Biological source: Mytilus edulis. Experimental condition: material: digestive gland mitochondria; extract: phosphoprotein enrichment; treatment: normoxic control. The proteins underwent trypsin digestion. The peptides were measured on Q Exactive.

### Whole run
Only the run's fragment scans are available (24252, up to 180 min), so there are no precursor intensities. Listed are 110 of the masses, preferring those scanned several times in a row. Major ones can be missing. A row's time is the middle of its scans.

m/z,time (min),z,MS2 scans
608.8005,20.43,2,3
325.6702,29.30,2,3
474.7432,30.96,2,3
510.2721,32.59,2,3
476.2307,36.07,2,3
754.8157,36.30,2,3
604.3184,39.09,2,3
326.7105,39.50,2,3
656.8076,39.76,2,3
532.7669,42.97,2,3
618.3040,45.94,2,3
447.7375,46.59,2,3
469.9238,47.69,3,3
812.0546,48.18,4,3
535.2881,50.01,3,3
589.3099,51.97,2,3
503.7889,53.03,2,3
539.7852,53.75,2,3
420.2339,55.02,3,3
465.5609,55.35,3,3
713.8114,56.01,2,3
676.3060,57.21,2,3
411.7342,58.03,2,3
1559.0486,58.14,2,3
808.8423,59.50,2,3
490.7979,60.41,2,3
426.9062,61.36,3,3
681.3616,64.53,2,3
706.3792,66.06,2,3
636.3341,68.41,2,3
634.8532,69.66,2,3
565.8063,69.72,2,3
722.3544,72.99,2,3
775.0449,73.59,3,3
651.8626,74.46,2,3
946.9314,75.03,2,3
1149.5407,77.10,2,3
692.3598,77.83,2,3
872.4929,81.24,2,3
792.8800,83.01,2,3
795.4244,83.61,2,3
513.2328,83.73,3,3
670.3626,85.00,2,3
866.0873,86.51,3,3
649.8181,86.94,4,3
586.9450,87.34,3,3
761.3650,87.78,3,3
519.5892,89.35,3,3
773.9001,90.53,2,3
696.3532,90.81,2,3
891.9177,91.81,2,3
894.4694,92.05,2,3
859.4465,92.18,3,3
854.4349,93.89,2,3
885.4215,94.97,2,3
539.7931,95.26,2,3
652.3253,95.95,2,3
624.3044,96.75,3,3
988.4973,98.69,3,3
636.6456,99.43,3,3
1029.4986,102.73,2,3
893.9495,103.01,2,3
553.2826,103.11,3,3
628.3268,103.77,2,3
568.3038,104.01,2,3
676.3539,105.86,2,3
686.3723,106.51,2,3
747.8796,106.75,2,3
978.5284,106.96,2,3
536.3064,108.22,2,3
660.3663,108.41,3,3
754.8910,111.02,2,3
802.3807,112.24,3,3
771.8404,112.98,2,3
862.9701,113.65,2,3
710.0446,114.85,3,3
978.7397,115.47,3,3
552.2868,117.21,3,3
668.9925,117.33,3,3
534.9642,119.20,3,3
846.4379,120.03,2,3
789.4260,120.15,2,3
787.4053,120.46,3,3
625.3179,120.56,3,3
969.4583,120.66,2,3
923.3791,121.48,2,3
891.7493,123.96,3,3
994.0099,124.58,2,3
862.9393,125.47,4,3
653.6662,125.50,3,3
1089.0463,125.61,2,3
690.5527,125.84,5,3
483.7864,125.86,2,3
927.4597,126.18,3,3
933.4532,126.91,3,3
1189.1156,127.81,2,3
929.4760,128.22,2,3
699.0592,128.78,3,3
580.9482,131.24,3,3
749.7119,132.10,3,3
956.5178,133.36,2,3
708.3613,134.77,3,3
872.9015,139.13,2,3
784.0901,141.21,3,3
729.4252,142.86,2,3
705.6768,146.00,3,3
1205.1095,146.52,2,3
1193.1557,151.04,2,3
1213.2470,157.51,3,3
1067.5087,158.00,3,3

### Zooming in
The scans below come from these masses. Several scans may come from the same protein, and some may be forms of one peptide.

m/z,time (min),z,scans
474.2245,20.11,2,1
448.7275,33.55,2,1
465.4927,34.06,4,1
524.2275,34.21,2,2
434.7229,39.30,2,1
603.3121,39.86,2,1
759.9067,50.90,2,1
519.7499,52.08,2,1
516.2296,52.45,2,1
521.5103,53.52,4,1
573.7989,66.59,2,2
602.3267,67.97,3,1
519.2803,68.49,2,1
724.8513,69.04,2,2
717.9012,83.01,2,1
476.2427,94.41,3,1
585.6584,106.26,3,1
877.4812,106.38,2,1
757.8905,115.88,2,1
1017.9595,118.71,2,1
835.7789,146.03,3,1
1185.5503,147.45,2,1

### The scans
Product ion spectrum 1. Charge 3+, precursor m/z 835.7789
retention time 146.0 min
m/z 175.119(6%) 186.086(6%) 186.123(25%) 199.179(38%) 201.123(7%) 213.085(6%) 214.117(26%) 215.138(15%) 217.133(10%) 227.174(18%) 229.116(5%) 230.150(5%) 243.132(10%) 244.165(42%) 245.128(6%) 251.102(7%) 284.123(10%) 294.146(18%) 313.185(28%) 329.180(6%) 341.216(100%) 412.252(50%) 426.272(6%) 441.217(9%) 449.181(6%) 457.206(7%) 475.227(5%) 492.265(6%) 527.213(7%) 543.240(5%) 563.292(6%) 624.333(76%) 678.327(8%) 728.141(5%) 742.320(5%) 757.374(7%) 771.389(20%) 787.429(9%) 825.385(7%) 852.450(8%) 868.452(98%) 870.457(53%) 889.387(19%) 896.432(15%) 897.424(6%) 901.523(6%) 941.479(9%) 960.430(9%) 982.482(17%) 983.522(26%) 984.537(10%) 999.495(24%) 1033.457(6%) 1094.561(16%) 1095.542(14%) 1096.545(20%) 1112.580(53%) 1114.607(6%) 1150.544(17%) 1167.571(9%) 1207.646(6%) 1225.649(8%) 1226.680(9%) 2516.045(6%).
Peak annotations:
- 244.165: y2
- 341.216: y3
- 412.252: y4
- 624.333: y6
- 868.452: y8
- 982.482: y9
- 1096.545: y10
- 1167.571: y11
- 227.174: b2
- 771.389: b7
- 870.457: b8
- 983.522: b9
- 1112.580: b10
- 1225.649: b11
- 1150.544: y11-17
- 852.450: b8-18
- 1094.561: b10-18
- 1095.542: b10-17
- 1207.646: b11-18
- 199.179: a2
- 186.086: internal-GQ
- 201.123: internal-EV-28
- 213.085: internal-PD
- 215.138: internal-LT
- 217.133: internal-PF-28
- 229.116: internal-EV
- 243.132: internal-LE
- 245.128: internal-PF
- 284.123: internal-PDA
- 457.206: internal-PFPD
Leading candidate: LLTGQEEVLELIANNPFPDAPPK - 99%
From: Lipase maturation factor (MEDL_9336, A0A8S3QCE1)

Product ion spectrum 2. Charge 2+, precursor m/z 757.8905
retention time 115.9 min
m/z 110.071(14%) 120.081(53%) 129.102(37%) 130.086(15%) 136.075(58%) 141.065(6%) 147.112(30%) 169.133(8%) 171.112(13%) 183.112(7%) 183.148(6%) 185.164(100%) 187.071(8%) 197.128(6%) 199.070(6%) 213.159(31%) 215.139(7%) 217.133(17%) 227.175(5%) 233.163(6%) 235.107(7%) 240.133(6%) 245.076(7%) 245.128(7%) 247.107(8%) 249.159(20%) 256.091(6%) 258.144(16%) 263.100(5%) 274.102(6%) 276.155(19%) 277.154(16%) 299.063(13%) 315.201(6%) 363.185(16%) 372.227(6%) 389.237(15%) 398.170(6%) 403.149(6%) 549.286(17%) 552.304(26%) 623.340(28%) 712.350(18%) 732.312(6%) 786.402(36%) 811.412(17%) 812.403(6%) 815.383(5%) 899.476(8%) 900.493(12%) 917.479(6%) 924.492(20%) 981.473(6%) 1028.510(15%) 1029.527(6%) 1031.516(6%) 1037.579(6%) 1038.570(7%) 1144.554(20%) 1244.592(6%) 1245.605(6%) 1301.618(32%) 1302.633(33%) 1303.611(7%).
Peak annotations:
- 147.112: y1
- 363.185: y3
- 549.286: y5
- 712.350: y6
- 811.412: y7
- 924.492: y8
- 1037.579: y9
- 274.102: b3
- 129.102: y1-18
- 130.086: y1-17
- 256.091: b3-18
- 120.081: F immonium
- 136.075: Y immonium
Leading candidate: SGEGFLLVYSVTDK - 99%
From: RRAS2 (MEDL_10240, A0A8S3QG56)
Apparently also in the isolation window: VLGTDELYAYIEK (2+, m/z 757.39): b2 213.159, y2 276.155, y3 389.237, y4 552.304, y5 623.340, y6 786.402, y7 899.476, y10 1244.592, y11 1301.618

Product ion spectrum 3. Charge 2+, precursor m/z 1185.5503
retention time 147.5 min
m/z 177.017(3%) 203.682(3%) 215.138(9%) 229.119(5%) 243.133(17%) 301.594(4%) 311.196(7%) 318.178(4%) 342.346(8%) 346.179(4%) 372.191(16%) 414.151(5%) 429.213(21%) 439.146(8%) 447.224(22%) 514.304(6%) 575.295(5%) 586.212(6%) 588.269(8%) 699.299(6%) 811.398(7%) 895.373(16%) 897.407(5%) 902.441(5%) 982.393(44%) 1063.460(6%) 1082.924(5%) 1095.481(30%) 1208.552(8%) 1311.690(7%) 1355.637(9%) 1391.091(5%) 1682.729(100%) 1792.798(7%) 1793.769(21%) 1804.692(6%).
Peak annotations:
- 575.295: y5
- 895.373: y7
- 982.393: y8
- 1095.481: y9
- 1208.552: y10
- 1355.637: y11
- 1682.729: y14
- 243.133: b2
- 447.224: b4
- 1792.798: y15-18
- 1793.769: y15-17
- 897.407: y15-17^2+
- 372.191: b3-18
- 429.213: b4-18
- 215.138: a2
- 318.178: internal-LFG
Leading candidate: ELFGIQPDDFLLSC(+57.02)C(+57.02)DEALK - 90%
From: PIP5K (MEDL_25884, A0A8S3RTT8)

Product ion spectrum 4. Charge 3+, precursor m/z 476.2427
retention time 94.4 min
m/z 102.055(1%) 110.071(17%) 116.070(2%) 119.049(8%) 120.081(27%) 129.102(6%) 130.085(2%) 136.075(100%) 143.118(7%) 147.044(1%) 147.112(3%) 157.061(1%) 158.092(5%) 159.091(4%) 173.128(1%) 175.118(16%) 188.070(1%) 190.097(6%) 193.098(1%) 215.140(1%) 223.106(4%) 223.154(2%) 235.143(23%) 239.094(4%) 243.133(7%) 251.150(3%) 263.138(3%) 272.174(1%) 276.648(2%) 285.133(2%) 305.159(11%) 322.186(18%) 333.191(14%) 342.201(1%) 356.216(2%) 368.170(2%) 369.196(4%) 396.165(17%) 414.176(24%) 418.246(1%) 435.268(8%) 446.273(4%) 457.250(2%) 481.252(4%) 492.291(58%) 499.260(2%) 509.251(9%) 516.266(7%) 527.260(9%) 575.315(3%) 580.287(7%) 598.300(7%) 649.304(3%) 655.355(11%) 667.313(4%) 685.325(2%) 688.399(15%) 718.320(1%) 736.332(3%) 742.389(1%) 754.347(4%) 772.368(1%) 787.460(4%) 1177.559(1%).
Peak annotations:
- 175.118: y1
- 322.186: y2
- 435.268: y3
- 492.291: y4
- 655.355: y5
- 742.389: y6
- 414.176: b3
- 527.260: b4
- 598.300: b5
- 685.325: b6
- 158.092: y1-17
- 305.159: y2-17
- 418.246: y3-17
- 396.165: b3-18
- 509.251: b4-18
- 580.287: b5-18
- 667.313: b6-18
- 754.347: b7-18
- 102.055: a1
- 223.154: internal-HI-28
- 251.150: internal-HI
- 285.133: internal-FH
- 110.071: H immonium
- 120.081: F immonium
- 136.075: Y immonium
Leading candidate: EFHIASSYGLFR - 99%
From: Lipase maturation factor (MEDL_9336, A0A8S3QCE1)

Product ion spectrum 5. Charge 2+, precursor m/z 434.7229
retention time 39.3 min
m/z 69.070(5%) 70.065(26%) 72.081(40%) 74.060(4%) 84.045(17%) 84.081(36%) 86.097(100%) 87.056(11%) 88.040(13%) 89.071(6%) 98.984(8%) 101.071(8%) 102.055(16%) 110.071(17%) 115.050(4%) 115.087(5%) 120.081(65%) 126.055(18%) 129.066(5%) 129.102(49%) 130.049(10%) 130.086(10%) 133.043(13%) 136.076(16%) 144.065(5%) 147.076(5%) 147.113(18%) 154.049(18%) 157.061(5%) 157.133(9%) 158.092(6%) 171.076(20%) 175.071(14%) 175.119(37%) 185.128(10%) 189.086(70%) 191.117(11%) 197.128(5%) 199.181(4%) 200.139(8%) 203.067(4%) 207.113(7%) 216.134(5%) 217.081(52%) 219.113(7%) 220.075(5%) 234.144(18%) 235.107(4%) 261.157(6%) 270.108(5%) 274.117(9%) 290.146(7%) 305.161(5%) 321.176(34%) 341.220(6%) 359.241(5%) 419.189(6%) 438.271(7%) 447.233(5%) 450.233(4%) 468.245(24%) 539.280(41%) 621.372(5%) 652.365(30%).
Peak annotations:
- 147.113: y1
- 234.144: y2
- 321.176: y3
- 468.245: y4
- 539.280: y5
- 652.365: y6
- 217.081: b2
- 129.102: y1-18
- 130.086: y1-17
- 216.134: y2-18
- 450.233: y4-18
- 189.086: a2
- 147.076: internal-SS-28
- 157.061: internal-SS-18
- 157.133: internal-IA-28
- 175.071: internal-SS
- 185.128: internal-IA
- 191.117: internal-AF-28
- 207.113: internal-FS-28
- 219.113: internal-AF
- 235.107: internal-FS
- 84.045: E-18 immonium
- 84.081: K-17 immonium
- 86.097: L/I immonium
- 102.055: E immonium
- 120.081: F immonium
Leading candidate: SEIAFSSK - 99%
From: Lipase maturation factor (MEDL_9336, A0A8S3QCE1)

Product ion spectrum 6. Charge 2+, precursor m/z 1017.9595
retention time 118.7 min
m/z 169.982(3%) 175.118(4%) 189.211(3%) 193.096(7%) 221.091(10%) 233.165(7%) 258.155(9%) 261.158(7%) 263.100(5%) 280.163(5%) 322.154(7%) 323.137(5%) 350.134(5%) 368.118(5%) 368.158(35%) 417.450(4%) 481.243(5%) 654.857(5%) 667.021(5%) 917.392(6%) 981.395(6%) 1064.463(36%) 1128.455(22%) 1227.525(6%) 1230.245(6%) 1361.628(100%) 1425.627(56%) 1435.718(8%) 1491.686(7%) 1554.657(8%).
Peak annotations:
- 175.118: y1
- 322.154: y2
- 981.395: y8
- 1128.455: y9
- 1227.525: y10
- 1425.627: y12
- 1554.657: y13
- 221.091: b2
- 368.158: b3
- 481.243: b4
- 258.155: y2-64
- 917.392: y8-64
- 1064.463: y9-64
- 1361.628: y12-64
- 193.096: a2
- 233.165: internal-FI-28
- 261.158: internal-FI
- 350.134: internal-FSD
Leading candidate: GYFIEPTVFSDVNEDM(+15.99)R - 99%
From: Omega-crystallin (MEDL_55966, A0A8S3UK90)

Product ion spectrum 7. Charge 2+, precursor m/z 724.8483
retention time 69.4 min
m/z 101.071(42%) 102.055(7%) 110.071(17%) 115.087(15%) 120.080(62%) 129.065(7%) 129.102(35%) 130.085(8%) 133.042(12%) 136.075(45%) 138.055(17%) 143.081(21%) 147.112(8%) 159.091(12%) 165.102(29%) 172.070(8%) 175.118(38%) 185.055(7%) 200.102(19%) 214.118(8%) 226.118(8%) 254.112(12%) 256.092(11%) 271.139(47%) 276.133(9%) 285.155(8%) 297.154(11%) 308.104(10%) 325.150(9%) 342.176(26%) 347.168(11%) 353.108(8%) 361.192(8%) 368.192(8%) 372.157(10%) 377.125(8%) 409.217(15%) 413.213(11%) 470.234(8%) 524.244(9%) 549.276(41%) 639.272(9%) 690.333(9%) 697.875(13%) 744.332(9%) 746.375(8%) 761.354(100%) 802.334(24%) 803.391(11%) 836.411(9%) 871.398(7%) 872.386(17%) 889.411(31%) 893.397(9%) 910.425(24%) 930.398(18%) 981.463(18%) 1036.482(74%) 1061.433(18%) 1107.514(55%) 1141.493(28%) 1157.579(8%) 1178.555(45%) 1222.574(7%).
Peak annotations:
- 175.118: y1
- 549.276: y4
- 761.354: y6
- 889.411: y7
- 1036.482: y8
- 1107.514: y9
- 1178.555: y10
- 143.081: b2
- 271.139: b3
- 342.176: b4
- 413.213: b5
- 744.332: y6-17
- 871.398: y7-18
- 872.386: y7-17
- 254.112: b3-17
- 325.150: b4-17
- 115.087: a2
- 200.102: internal-AQ
- 226.118: internal-QP
- 276.133: internal-FQ
- 347.168: internal-AFQ
- 101.071: Q immonium
- 120.080: F immonium
- 159.091: W immonium
Leading candidate: AAQAAFQPDSTWR - 99%
From: Omega-crystallin (MEDL_55966, A0A8S3UK90)

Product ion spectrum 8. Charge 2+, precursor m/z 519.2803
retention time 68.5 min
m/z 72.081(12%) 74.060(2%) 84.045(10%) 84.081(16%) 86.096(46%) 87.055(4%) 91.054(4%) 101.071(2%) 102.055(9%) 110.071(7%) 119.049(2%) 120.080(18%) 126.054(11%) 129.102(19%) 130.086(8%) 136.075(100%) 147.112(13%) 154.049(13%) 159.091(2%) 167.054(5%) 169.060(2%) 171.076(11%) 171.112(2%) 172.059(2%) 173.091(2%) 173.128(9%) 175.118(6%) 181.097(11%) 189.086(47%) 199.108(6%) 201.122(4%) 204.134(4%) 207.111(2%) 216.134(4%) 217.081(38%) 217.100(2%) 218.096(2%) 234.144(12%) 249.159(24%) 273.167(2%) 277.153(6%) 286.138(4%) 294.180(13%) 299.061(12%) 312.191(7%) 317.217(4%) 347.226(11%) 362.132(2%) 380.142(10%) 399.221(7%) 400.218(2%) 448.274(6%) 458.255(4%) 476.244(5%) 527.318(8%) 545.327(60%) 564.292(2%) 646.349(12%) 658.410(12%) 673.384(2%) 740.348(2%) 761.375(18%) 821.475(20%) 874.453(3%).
Peak annotations:
- 147.112: y1
- 234.144: y2
- 347.226: y3
- 448.274: y4
- 545.327: y5
- 273.167: y5^2+
- 658.410: y6
- 821.475: y7
- 217.081: b2
- 380.142: b3
- 129.102: y1-18
- 130.086: y1-17
- 216.134: y2-18
- 527.318: y5-18
- 362.132: b3-18
- 189.086: a2
- 171.112: internal-PT-28
- 173.128: internal-LS-28
- 181.097: internal-PT-18
- 199.108: internal-PT
- 201.122: internal-LS
- 249.159: internal-YL-28
- 277.153: internal-YL
- 294.180: internal-LPT-18
- 312.191: internal-LPT
- 399.221: internal-PTLS
- 74.060: T immonium
- 84.045: E-18 immonium
- 84.081: K-17 immonium
- 86.096: L/I immonium
- 102.055: E immonium
- 136.075: Y immonium
Leading candidate: SEYLPTLSK - 99%
From: Lipase maturation factor (MEDL_9336, A0A8S3QCE1)

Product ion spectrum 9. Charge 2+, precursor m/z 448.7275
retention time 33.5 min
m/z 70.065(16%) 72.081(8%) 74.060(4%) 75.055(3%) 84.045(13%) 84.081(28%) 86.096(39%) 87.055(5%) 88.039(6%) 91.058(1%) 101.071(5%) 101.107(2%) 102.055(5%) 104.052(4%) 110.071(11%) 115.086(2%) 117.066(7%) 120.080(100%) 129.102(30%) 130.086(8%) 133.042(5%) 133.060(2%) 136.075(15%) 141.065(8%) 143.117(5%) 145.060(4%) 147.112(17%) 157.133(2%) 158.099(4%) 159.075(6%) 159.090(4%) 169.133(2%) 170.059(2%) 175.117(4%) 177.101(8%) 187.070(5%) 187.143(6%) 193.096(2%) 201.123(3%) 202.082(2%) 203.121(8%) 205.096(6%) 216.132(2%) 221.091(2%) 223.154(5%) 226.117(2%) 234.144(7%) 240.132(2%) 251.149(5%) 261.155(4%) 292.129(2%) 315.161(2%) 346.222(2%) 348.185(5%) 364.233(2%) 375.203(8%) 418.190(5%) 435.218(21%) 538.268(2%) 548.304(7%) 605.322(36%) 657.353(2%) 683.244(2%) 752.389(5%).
Peak annotations:
- 147.112: y1
- 234.144: y2
- 348.185: y3
- 435.218: y4
- 548.304: y5
- 605.322: y6
- 752.389: y7
- 145.060: b2
- 292.129: b3
- 129.102: y1-18
- 130.086: y1-17
- 216.132: y2-18
- 418.190: y4-17
- 117.066: a2
- 177.101: internal-GF-28
- 201.123: internal-IS
- 202.082: internal-SN
- 205.096: internal-GF
- 375.203: internal-GFGI
- 84.081: K-17 immonium
- 86.096: L/I immonium
- 87.055: N immonium
- 101.107: K immonium
- 120.080: F immonium
Leading candidate: SGFGISNSK - 99%
From: Uncharacterized protein (MEDL_27733, A0A8S3S6K8)

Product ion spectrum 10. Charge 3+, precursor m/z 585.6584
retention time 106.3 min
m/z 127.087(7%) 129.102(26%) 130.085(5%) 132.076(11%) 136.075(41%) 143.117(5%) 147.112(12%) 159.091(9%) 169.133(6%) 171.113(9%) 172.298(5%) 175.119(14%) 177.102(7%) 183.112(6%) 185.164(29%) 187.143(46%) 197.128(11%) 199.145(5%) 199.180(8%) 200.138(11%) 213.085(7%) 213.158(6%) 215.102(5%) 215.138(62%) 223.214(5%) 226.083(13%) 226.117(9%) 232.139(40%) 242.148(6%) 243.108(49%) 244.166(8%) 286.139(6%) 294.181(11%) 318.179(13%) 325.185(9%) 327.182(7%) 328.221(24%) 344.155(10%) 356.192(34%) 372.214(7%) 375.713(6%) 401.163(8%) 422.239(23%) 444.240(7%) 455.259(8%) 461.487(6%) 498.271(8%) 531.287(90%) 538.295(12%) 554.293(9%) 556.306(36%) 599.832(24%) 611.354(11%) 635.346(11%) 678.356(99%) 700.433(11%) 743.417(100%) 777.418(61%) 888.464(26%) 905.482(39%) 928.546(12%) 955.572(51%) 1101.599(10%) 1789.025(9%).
Peak annotations:
- 175.119: y1
- 232.139: y2
- 531.287: y5
- 678.356: y6
- 777.418: y7
- 905.482: y8
- 1101.599: y10
- 599.832: y11^2+
- 243.108: b2
- 356.192: b3
- 455.259: b4
- 556.306: b5
- 344.155: y3-17
- 444.240: y8-18^2+
- 226.083: b2-17
- 538.295: b5-18
- 635.346: b6-18
- 143.117: internal-GI-28
- 169.133: internal-PV-28
- 171.113: internal-GI
- 185.164: internal-LV-28
- 197.128: internal-PV
- 213.158: internal-LV
- 242.148: internal-QL
- 294.181: internal-PPV
- 318.179: internal-FGI
- 325.185: internal-PVQ
- 422.239: internal-PPVQ
Leading candidate: NQLVTPPVQVFGIEGR picked at isotope +1 - 99%
From: Oligomycin sensitivity conferral protein (MEDL_12134, A0A8S3QNZ0)

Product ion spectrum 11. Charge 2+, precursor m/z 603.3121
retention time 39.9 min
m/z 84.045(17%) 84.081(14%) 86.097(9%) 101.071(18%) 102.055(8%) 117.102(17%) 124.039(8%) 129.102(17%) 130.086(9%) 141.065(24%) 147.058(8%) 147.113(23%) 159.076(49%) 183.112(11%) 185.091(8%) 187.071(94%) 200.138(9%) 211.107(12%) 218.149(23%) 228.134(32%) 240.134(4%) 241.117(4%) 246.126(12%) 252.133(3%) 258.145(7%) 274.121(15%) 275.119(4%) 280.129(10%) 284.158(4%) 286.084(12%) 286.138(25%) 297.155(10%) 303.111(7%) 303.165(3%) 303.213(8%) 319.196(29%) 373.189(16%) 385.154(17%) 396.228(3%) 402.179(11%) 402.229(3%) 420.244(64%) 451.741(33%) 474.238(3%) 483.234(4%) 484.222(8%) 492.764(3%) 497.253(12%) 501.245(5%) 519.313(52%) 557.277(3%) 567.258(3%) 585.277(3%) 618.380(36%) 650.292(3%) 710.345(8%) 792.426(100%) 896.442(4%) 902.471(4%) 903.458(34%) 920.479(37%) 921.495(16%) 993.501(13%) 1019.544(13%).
Peak annotations:
- 147.113: y1
- 218.149: y2
- 319.196: y3
- 420.244: y4
- 519.313: y5
- 618.380: y6
- 792.426: y7
- 920.479: y8
- 1019.544: y9
- 187.071: b2
- 286.138: b3
- 129.102: y1-18
- 130.086: y1-17
- 200.138: y2-18
- 402.229: y4-18
- 902.471: y8-18
- 903.458: y8-17
- 451.741: y8-18^2+
- 159.076: a2
- 258.145: a3
- 228.134: internal-VQ
- 246.126: internal-C(+71.04)V-28
- 274.121: internal-C(+71.04)V
- 275.119: internal-QC(+71.04)-28
- 303.111: internal-QC(+71.04)
- 373.189: internal-C(+71.04)VV
- 402.179: internal-VQC(+71.04)
- 474.238: internal-C(+71.04)VVT
- 501.245: internal-VQC(+71.04)V
- 84.045: E-18 immonium
- 84.081: K-17 immonium
- 101.071: Q immonium
- 102.055: E immonium
Leading candidate: GEVQC(+71.04)VVTTAK - 90%
From: Oligomycin sensitivity conferral protein (MEDL_12134, A0A8S3QNZ0)

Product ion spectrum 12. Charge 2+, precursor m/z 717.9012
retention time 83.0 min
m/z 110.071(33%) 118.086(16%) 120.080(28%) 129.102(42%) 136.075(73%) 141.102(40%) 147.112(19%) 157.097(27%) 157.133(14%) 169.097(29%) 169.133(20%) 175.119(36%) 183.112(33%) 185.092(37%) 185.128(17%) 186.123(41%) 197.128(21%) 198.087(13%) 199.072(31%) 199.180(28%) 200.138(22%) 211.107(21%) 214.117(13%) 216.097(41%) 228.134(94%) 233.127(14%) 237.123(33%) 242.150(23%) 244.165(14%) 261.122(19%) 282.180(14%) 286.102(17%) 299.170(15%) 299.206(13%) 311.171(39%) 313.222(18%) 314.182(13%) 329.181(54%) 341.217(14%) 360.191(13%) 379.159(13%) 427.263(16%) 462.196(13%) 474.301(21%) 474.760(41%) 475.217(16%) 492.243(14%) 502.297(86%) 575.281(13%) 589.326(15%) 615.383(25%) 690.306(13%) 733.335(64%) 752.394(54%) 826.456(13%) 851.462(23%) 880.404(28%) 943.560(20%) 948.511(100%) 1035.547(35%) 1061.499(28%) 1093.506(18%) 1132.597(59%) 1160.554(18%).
Peak annotations:
- 118.086: y1
- 502.297: y4
- 615.383: y5
- 943.560: y8
- 228.134: b2
- 329.181: b3
- 492.243: b4
- 299.170: y3-18
- 211.107: b2-17
- 311.171: b3-18
- 475.217: b4-17
- 575.281: b5-18
- 690.306: b6-17
- 200.138: a2
- 341.217: internal-NLI
- 379.159: internal-NTY
- 427.263: internal-IK(+57.02)Q
- 136.075: Y immonium
Leading candidate: INTYTNLIK(+57.02)QAV - 75%; or anything else - 25%
From: Oligomycin sensitivity conferral protein (MEDL_12134, A0A8S3QNZ0), if the peptide is right

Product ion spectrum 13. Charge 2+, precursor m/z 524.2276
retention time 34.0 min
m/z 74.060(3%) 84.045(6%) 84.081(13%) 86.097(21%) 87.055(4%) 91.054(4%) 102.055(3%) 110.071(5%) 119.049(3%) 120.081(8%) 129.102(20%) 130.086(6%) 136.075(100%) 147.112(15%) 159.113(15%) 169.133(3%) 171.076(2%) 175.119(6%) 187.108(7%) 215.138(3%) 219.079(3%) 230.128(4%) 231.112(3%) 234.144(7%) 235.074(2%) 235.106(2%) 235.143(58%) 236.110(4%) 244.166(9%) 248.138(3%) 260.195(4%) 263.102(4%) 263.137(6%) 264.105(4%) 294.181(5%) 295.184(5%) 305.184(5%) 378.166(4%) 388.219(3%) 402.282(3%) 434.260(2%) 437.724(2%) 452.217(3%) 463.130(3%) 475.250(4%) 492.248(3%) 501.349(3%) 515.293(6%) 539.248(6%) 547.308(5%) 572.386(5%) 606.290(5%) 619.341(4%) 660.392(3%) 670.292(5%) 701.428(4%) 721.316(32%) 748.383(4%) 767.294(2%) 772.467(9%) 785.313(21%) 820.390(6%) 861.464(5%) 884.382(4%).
Peak annotations:
- 147.112: y1
- 234.144: y2
- 305.184: y3
- 452.217: y4
- 539.248: y5
- 670.292: y6
- 785.313: y7
- 884.382: y8
- 263.137: b2
- 378.166: b3
- 129.102: y1-18
- 130.086: y1-17
- 388.219: y4-64
- 475.250: y5-64
- 606.290: y6-64
- 721.316: y7-64
- 820.390: y8-64
- 235.143: a2
- 219.079: internal-MS
- 235.074: internal-SM(+15.99)
- 84.081: K-17 immonium
- 136.075: Y immonium
Leading candidate: YVDMSM(+15.99)ASK - 99%
From: Oligomycin sensitivity conferral protein (MEDL_12134, A0A8S3QNZ0)

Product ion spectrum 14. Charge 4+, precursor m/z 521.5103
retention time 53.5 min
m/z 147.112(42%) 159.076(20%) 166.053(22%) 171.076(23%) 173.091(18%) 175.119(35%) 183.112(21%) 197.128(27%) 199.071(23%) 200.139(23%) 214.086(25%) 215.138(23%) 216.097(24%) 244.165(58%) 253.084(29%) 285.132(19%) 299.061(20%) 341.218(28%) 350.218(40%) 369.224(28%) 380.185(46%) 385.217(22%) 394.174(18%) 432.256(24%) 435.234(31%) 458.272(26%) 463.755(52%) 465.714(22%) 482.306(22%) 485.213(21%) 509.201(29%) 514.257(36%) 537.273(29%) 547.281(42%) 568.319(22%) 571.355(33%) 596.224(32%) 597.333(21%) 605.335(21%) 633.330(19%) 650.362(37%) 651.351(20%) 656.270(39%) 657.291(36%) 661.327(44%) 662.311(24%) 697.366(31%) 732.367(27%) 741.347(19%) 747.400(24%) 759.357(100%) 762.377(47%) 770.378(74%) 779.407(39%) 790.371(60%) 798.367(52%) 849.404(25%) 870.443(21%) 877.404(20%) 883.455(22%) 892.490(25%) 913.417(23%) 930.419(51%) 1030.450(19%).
Peak annotations:
- 147.112: y1
- 432.256: y3
- 547.281: y4
- 662.311: y5
- 759.357: y6
- 380.185: y6^2+
- 930.419: y8
- 465.714: y8^2+
- 350.218: b3
- 568.319: b5
- 697.366: b6
- 741.347: y6-18
- 485.213: internal-HFAE
Leading candidate: IVHFAEQSQLGNPDDREK - 99%
From: Innexin (inx, A0A8S3PUB8)
Apparently also in the isolation window: RIDEFESM(+15.99) (2+, m/z 521.73): y1 166.053, y2 253.084, b3 385.217, b4 514.257, b5 661.327, b6 790.371, b7 877.404

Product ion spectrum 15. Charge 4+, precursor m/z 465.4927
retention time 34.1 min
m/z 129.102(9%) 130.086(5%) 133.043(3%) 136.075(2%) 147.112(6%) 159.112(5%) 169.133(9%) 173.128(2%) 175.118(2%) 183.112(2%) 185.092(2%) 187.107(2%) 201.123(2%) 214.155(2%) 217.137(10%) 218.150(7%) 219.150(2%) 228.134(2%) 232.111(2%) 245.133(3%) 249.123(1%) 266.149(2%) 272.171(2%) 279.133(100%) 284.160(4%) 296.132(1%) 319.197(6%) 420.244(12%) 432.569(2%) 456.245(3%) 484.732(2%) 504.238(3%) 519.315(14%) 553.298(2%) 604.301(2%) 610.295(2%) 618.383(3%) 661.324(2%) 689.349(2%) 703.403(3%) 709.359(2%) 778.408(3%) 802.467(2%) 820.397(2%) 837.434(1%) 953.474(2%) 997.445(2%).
Relative to scan 11, this peptide measures about 653.33 Da heavier. Shared peaks include that scan's y1, y2, y3, y4, y5 and y6.
Peak annotations:
- 147.112: y1
- 218.150: y2
- 319.197: y3
- 420.244: y4
- 519.315: y5
- 618.383: y6
- 778.408: y7
- 245.133: b2
- 953.474: b9
- 129.102: y1-18
- 130.086: y1-17
- 201.123: y2-17
- 217.137: a2
- 133.043: C(cam) immonium
Leading candidate: IMSAHKGEVQC(+57.02)VVTTAK - 99%
From: Oligomycin sensitivity conferral protein (MEDL_12134, A0A8S3QNZ0)

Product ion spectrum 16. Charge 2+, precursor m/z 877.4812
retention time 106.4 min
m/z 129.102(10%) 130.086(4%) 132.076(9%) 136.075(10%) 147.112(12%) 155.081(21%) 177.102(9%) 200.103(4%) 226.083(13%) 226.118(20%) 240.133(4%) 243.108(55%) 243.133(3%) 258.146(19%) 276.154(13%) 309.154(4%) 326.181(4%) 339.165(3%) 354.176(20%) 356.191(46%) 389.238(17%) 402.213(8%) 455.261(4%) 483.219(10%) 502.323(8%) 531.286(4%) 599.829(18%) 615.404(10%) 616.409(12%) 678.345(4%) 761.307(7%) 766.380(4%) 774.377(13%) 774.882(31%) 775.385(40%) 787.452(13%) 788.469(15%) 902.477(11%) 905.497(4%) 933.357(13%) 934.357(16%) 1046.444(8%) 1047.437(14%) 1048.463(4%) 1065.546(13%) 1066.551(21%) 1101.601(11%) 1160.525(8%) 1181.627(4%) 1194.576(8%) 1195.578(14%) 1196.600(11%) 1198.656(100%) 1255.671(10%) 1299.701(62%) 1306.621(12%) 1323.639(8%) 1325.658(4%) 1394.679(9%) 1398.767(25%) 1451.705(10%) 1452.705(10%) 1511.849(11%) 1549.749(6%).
Peak annotations:
- 531.286: y5
- 678.345: y6
- 1101.601: y10
- 1198.656: y11
- 599.829: y11^2+
- 1299.701: y12
- 1398.767: y13
- 1511.849: y14
- 243.108: b2
- 356.191: b3
- 455.261: b4
- 1181.627: y11-17
- 226.083: b2-17
- 339.165: b3-17
Leading candidate: NQLVTPPVQVFGIEGR - 99%
From: Oligomycin sensitivity conferral protein (MEDL_12134, A0A8S3QNZ0)
Apparently also in the isolation window: GFPGAQEYDGDLLLEK (2+, m/z 876.43): y1 147.112, y2 276.154, y3 389.238, y4 502.323, y5 615.404, y7 787.452, y8 902.477, y9 1065.546

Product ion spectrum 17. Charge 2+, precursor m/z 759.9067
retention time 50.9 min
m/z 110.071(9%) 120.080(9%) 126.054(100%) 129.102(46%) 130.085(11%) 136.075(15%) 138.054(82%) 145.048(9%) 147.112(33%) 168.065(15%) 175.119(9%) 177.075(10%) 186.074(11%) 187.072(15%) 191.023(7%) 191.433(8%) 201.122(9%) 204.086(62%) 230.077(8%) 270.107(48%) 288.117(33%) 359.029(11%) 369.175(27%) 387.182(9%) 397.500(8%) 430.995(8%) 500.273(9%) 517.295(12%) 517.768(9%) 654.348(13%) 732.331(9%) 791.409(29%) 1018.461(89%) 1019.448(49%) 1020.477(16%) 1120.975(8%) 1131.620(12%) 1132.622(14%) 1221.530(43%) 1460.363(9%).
Peak annotations:
- 147.112: y1
- 517.295: y5
- 654.348: y6
- 791.409: y7
- 1131.620: y10
- 187.072: b2
- 288.117: b3
- 387.182: b4
- 500.273: b5
- 129.102: y1-18
- 130.085: y1-17
- 270.107: b3-18
- 369.175: b4-18
- 110.071: H immonium
- 1132.622: y10 isotope
Leading candidate: DATVLNIHHGIAEK picked at isotope +1 - 99%
From: Uncharacterized protein (MEDL_27733, A0A8S3S6K8)

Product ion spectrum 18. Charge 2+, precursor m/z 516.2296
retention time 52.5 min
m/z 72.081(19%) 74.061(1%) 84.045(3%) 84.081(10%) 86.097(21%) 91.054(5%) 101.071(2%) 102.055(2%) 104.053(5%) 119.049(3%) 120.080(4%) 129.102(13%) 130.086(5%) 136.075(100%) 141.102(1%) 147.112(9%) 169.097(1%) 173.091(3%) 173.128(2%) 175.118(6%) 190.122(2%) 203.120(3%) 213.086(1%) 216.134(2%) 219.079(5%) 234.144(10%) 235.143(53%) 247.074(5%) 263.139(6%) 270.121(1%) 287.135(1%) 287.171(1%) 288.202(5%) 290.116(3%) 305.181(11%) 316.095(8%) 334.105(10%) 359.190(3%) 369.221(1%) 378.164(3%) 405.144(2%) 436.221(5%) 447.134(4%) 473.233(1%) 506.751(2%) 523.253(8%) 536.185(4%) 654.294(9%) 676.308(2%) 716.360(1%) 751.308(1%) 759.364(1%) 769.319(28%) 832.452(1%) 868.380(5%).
Against scan 13, this peptide measures about 16.00 Da lighter. Recurring here: that scan's b2, b3, y1, y2 and y3. Shifted by that mass: scan 13's y4 to 436.221, y5 to 523.253, y6 to 654.294, y7 to 769.319, y8 to 868.380.
Peak annotations:
- 147.112: y1
- 234.144: y2
- 305.181: y3
- 436.221: y4
- 523.253: y5
- 654.294: y6
- 769.319: y7
- 868.380: y8
- 263.139: b2
- 378.164: b3
- 129.102: y1-18
- 130.086: y1-17
- 216.134: y2-18
- 287.171: y3-18
- 751.308: y7-18
- 235.143: a2
- 219.079: internal-MS
- 247.074: internal-DM
- 290.116: internal-SMA
- 316.095: internal-DMS-18
- 334.105: internal-DMS
- 72.081: V immonium
- 84.081: K-17 immonium
- 104.053: M immonium
- 136.075: Y immonium
Leading candidate: YVDMSMASK - 99%
From: Oligomycin sensitivity conferral protein (MEDL_12134, A0A8S3QNZ0)

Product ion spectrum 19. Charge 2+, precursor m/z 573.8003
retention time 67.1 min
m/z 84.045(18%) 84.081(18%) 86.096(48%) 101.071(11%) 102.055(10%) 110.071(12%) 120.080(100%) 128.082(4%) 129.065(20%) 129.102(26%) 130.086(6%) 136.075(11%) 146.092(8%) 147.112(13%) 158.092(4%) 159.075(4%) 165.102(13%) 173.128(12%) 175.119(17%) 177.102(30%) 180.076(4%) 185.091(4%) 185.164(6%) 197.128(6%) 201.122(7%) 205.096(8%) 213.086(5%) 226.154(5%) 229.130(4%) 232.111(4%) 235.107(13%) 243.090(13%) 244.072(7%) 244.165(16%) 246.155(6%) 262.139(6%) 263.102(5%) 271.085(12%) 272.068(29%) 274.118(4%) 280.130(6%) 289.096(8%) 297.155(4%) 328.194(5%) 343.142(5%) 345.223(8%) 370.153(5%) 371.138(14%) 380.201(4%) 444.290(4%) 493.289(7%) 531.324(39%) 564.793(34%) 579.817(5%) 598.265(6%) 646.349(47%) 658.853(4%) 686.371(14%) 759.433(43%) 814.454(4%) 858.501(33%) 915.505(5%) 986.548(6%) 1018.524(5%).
Peak annotations:
- 175.119: y1
- 246.155: y2
- 345.223: y3
- 444.290: y4
- 531.324: y5
- 646.349: y6
- 759.433: y7
- 858.501: y8
- 1018.524: y9
- 289.096: b2
- 158.092: y1-17
- 229.130: y2-17
- 328.194: y3-17
- 271.085: b2-18
- 272.068: b2-17
- 370.153: b3-18
- 371.138: b3-17
- 598.265: b5-18
- 101.071: a1
- 564.793: p-18^2+
- 84.045: Q-17 immonium
- 86.096: L/I immonium
Leading candidate: QC(+57.02)VIDSVVAR - 99%
From: RRAS2 (MEDL_10240, A0A8S3QG56)

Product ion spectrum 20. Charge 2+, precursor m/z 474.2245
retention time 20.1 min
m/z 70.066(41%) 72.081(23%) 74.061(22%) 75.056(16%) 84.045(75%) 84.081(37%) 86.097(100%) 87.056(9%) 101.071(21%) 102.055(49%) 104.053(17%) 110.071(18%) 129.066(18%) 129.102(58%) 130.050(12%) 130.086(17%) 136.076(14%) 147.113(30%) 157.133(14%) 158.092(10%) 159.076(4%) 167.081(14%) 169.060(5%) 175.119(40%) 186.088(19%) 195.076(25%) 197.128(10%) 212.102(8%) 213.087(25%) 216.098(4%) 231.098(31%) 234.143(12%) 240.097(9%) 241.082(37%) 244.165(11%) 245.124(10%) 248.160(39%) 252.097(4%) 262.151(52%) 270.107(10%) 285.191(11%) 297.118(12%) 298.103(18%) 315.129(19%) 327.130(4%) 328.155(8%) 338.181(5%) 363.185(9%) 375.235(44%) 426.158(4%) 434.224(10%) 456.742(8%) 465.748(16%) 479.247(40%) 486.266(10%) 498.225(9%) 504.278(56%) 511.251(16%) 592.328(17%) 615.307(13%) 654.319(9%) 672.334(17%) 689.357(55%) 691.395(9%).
Peak annotations:
- 175.119: y1
- 262.151: y2
- 375.235: y3
- 504.278: y4
- 689.357: y6
- 158.092: y1-17
- 245.124: y2-17
- 486.266: y4-18
- 615.307: y5-17
- 672.334: y6-17
- 241.082: b2-18
- 298.103: b3-18
- 426.158: b4-18
- 102.055: a1
- 231.098: a2
- 297.118: internal-EGQ-18
- 315.129: internal-EGQ
- 84.045: E-18 immonium
- 86.097: L/I immonium
- 101.071: Q immonium
Leading candidate: EEGQELSR - 95%
From: RRAS2 (MEDL_10240, A0A8S3QG56)

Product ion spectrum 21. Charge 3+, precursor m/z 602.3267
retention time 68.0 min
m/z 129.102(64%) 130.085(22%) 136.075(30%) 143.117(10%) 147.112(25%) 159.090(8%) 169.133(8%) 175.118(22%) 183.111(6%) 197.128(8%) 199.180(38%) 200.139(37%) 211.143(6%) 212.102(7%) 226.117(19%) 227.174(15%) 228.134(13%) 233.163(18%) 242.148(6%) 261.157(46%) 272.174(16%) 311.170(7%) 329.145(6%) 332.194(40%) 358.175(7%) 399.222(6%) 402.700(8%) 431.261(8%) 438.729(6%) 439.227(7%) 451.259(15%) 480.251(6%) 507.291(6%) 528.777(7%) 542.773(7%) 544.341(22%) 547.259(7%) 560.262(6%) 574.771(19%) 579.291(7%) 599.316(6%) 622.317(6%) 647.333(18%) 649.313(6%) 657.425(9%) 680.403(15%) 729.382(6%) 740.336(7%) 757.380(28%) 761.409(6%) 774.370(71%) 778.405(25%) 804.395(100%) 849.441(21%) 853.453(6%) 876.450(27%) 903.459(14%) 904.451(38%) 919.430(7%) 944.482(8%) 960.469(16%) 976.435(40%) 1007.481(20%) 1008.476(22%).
Peak annotations:
- 147.112: y1
- 261.157: y2
- 332.194: y3
- 431.261: y4
- 544.341: y5
- 657.425: y6
- 451.259: y8^2+
- 853.453: y14^2+
- 757.380: b6
- 904.451: b7
- 574.771: b9^2+
- 129.102: y1-18
- 130.085: y1-17
- 211.143: b2-17
- 622.317: b10-18^2+
- 729.382: a6
- 876.450: a7
Leading candidate: VKDREEFPM(+15.99)ILVANK - 99%
From: RRAS2 (MEDL_10240, A0A8S3QG56)

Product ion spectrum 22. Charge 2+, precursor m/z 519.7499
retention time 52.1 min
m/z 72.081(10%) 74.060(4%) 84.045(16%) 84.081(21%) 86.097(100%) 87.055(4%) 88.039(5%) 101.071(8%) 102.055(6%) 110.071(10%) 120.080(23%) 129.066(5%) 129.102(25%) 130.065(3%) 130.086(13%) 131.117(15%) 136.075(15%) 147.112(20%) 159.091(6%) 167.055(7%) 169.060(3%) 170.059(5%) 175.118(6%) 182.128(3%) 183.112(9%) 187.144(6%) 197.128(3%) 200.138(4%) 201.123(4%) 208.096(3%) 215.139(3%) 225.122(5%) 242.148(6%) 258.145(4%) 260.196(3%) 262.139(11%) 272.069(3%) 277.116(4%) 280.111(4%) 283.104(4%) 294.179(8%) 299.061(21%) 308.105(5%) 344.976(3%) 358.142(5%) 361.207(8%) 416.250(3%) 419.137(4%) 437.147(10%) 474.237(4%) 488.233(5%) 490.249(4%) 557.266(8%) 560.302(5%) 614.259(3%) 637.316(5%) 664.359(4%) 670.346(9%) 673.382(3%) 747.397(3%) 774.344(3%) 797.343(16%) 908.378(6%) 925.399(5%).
Peak annotations:
- 147.112: y1
- 262.139: y2
- 361.207: y3
- 490.249: y4
- 637.316: y5
- 797.343: y6
- 925.399: y7
- 242.148: b2
- 129.102: y1-18
- 130.086: y1-17
- 908.378: y7-17
- 225.122: b2-17
- 277.116: internal-FE
- 280.111: internal-C(+57.02)F-28
- 308.105: internal-C(+57.02)F
- 419.137: internal-C(+57.02)FE-18
- 437.147: internal-C(+57.02)FE
- 72.081: V immonium
- 84.045: E-18 immonium
- 84.081: K-17 immonium
- 86.097: L/I immonium
- 88.039: D immonium
- 101.071: Q immonium
- 102.055: E immonium
- 120.080: F immonium
Leading candidate: IQC(+57.02)FEVDK - 99%
From: Uncharacterized protein (MEDL_27733, A0A8S3S6K8)

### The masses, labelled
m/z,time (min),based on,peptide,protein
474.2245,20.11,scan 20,EEGQELSR,RRAS2 (A0A8S3QG56)
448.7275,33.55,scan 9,SGFGISNSK,Uncharacterized protein (A0A8S3S6K8)
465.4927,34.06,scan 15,IMSAHKGEVQC(+57.02)VVTTAK,Oligomycin sensitivity conferral protein (A0A8S3QNZ0)
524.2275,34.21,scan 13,YVDMSM(+15.99)ASK,Oligomycin sensitivity conferral protein (A0A8S3QNZ0)
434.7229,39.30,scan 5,SEIAFSSK,Lipase maturation factor (A0A8S3QCE1)
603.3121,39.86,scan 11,GEVQC(+71.04)VVTTAK,Oligomycin sensitivity conferral protein (A0A8S3QNZ0)
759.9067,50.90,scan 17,DATVLNIHHGIAEK picked at isotope +1,Uncharacterized protein (A0A8S3S6K8)
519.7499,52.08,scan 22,IQC(+57.02)FEVDK,Uncharacterized protein (A0A8S3S6K8)
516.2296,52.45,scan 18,YVDMSMASK,Oligomycin sensitivity conferral protein (A0A8S3QNZ0)
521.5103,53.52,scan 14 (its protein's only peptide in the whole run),IVHFAEQSQLGNPDDREK,inx (rests on one peptide)
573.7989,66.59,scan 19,QC(+57.02)VIDSVVAR,RRAS2 (A0A8S3QG56)
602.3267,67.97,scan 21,VKDREEFPM(+15.99)ILVANK,RRAS2 (A0A8S3QG56)
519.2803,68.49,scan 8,SEYLPTLSK,Lipase maturation factor (A0A8S3QCE1)
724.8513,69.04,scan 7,AAQAAFQPDSTWR,Omega-crystallin (A0A8S3UK90)
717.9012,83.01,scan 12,INTYTNLIK(+57.02)QAV (uncertain),"Oligomycin sensitivity conferral protein (A0A8S3QNZ0), if the peptide is right"
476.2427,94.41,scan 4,EFHIASSYGLFR,Lipase maturation factor (A0A8S3QCE1)
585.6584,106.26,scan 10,NQLVTPPVQVFGIEGR picked at isotope +1,Oligomycin sensitivity conferral protein (A0A8S3QNZ0)
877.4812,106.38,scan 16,NQLVTPPVQVFGIEGR,Oligomycin sensitivity conferral protein (A0A8S3QNZ0)
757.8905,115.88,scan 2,SGEGFLLVYSVTDK,RRAS2 (A0A8S3QG56)
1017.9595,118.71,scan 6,GYFIEPTVFSDVNEDM(+15.99)R,Omega-crystallin (A0A8S3UK90)
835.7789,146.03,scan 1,LLTGQEEVLELIANNPFPDAPPK,Lipase maturation factor (A0A8S3QCE1)
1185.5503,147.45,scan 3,ELFGIQPDDFLLSC(+57.02)C(+57.02)DEALK,PIP5K (A0A8S3RTT8)

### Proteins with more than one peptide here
- Scans 1, 4, 5 and 8: 4 peptides of Lipase maturation factor (MEDL_9336, A0A8S3QCE1). These scans cover residues 80-87, 179-190, 264-286 and 316-324 of its 490 residues.
- Scans 2, 19, 20 and 21: 4 peptides of RRAS2 (MEDL_10240, A0A8S3QG56). These scans cover residues 53-62, 84-97, 113-127 and 139-146 of its 202 residues.
- Scans 6 and 7: 2 peptides of Omega-crystallin (MEDL_55966, A0A8S3UK90). These scans cover residues 89-101 and 381-397 of its 502 residues.
- Scans 9, 17 and 22: 3 peptides of Uncharacterized protein (MEDL_27733, A0A8S3S6K8). These scans cover residues 137-158 and 316-324 of its 465 residues.
- Scans 10, 11, 13, 15, 16 and 18: 4 peptides of Oligomycin sensitivity conferral protein (MEDL_12134, A0A8S3QNZ0). These scans cover residues 20-35, 127-143 and 189-197 of its 209 residues. Scan 12 may belong here too.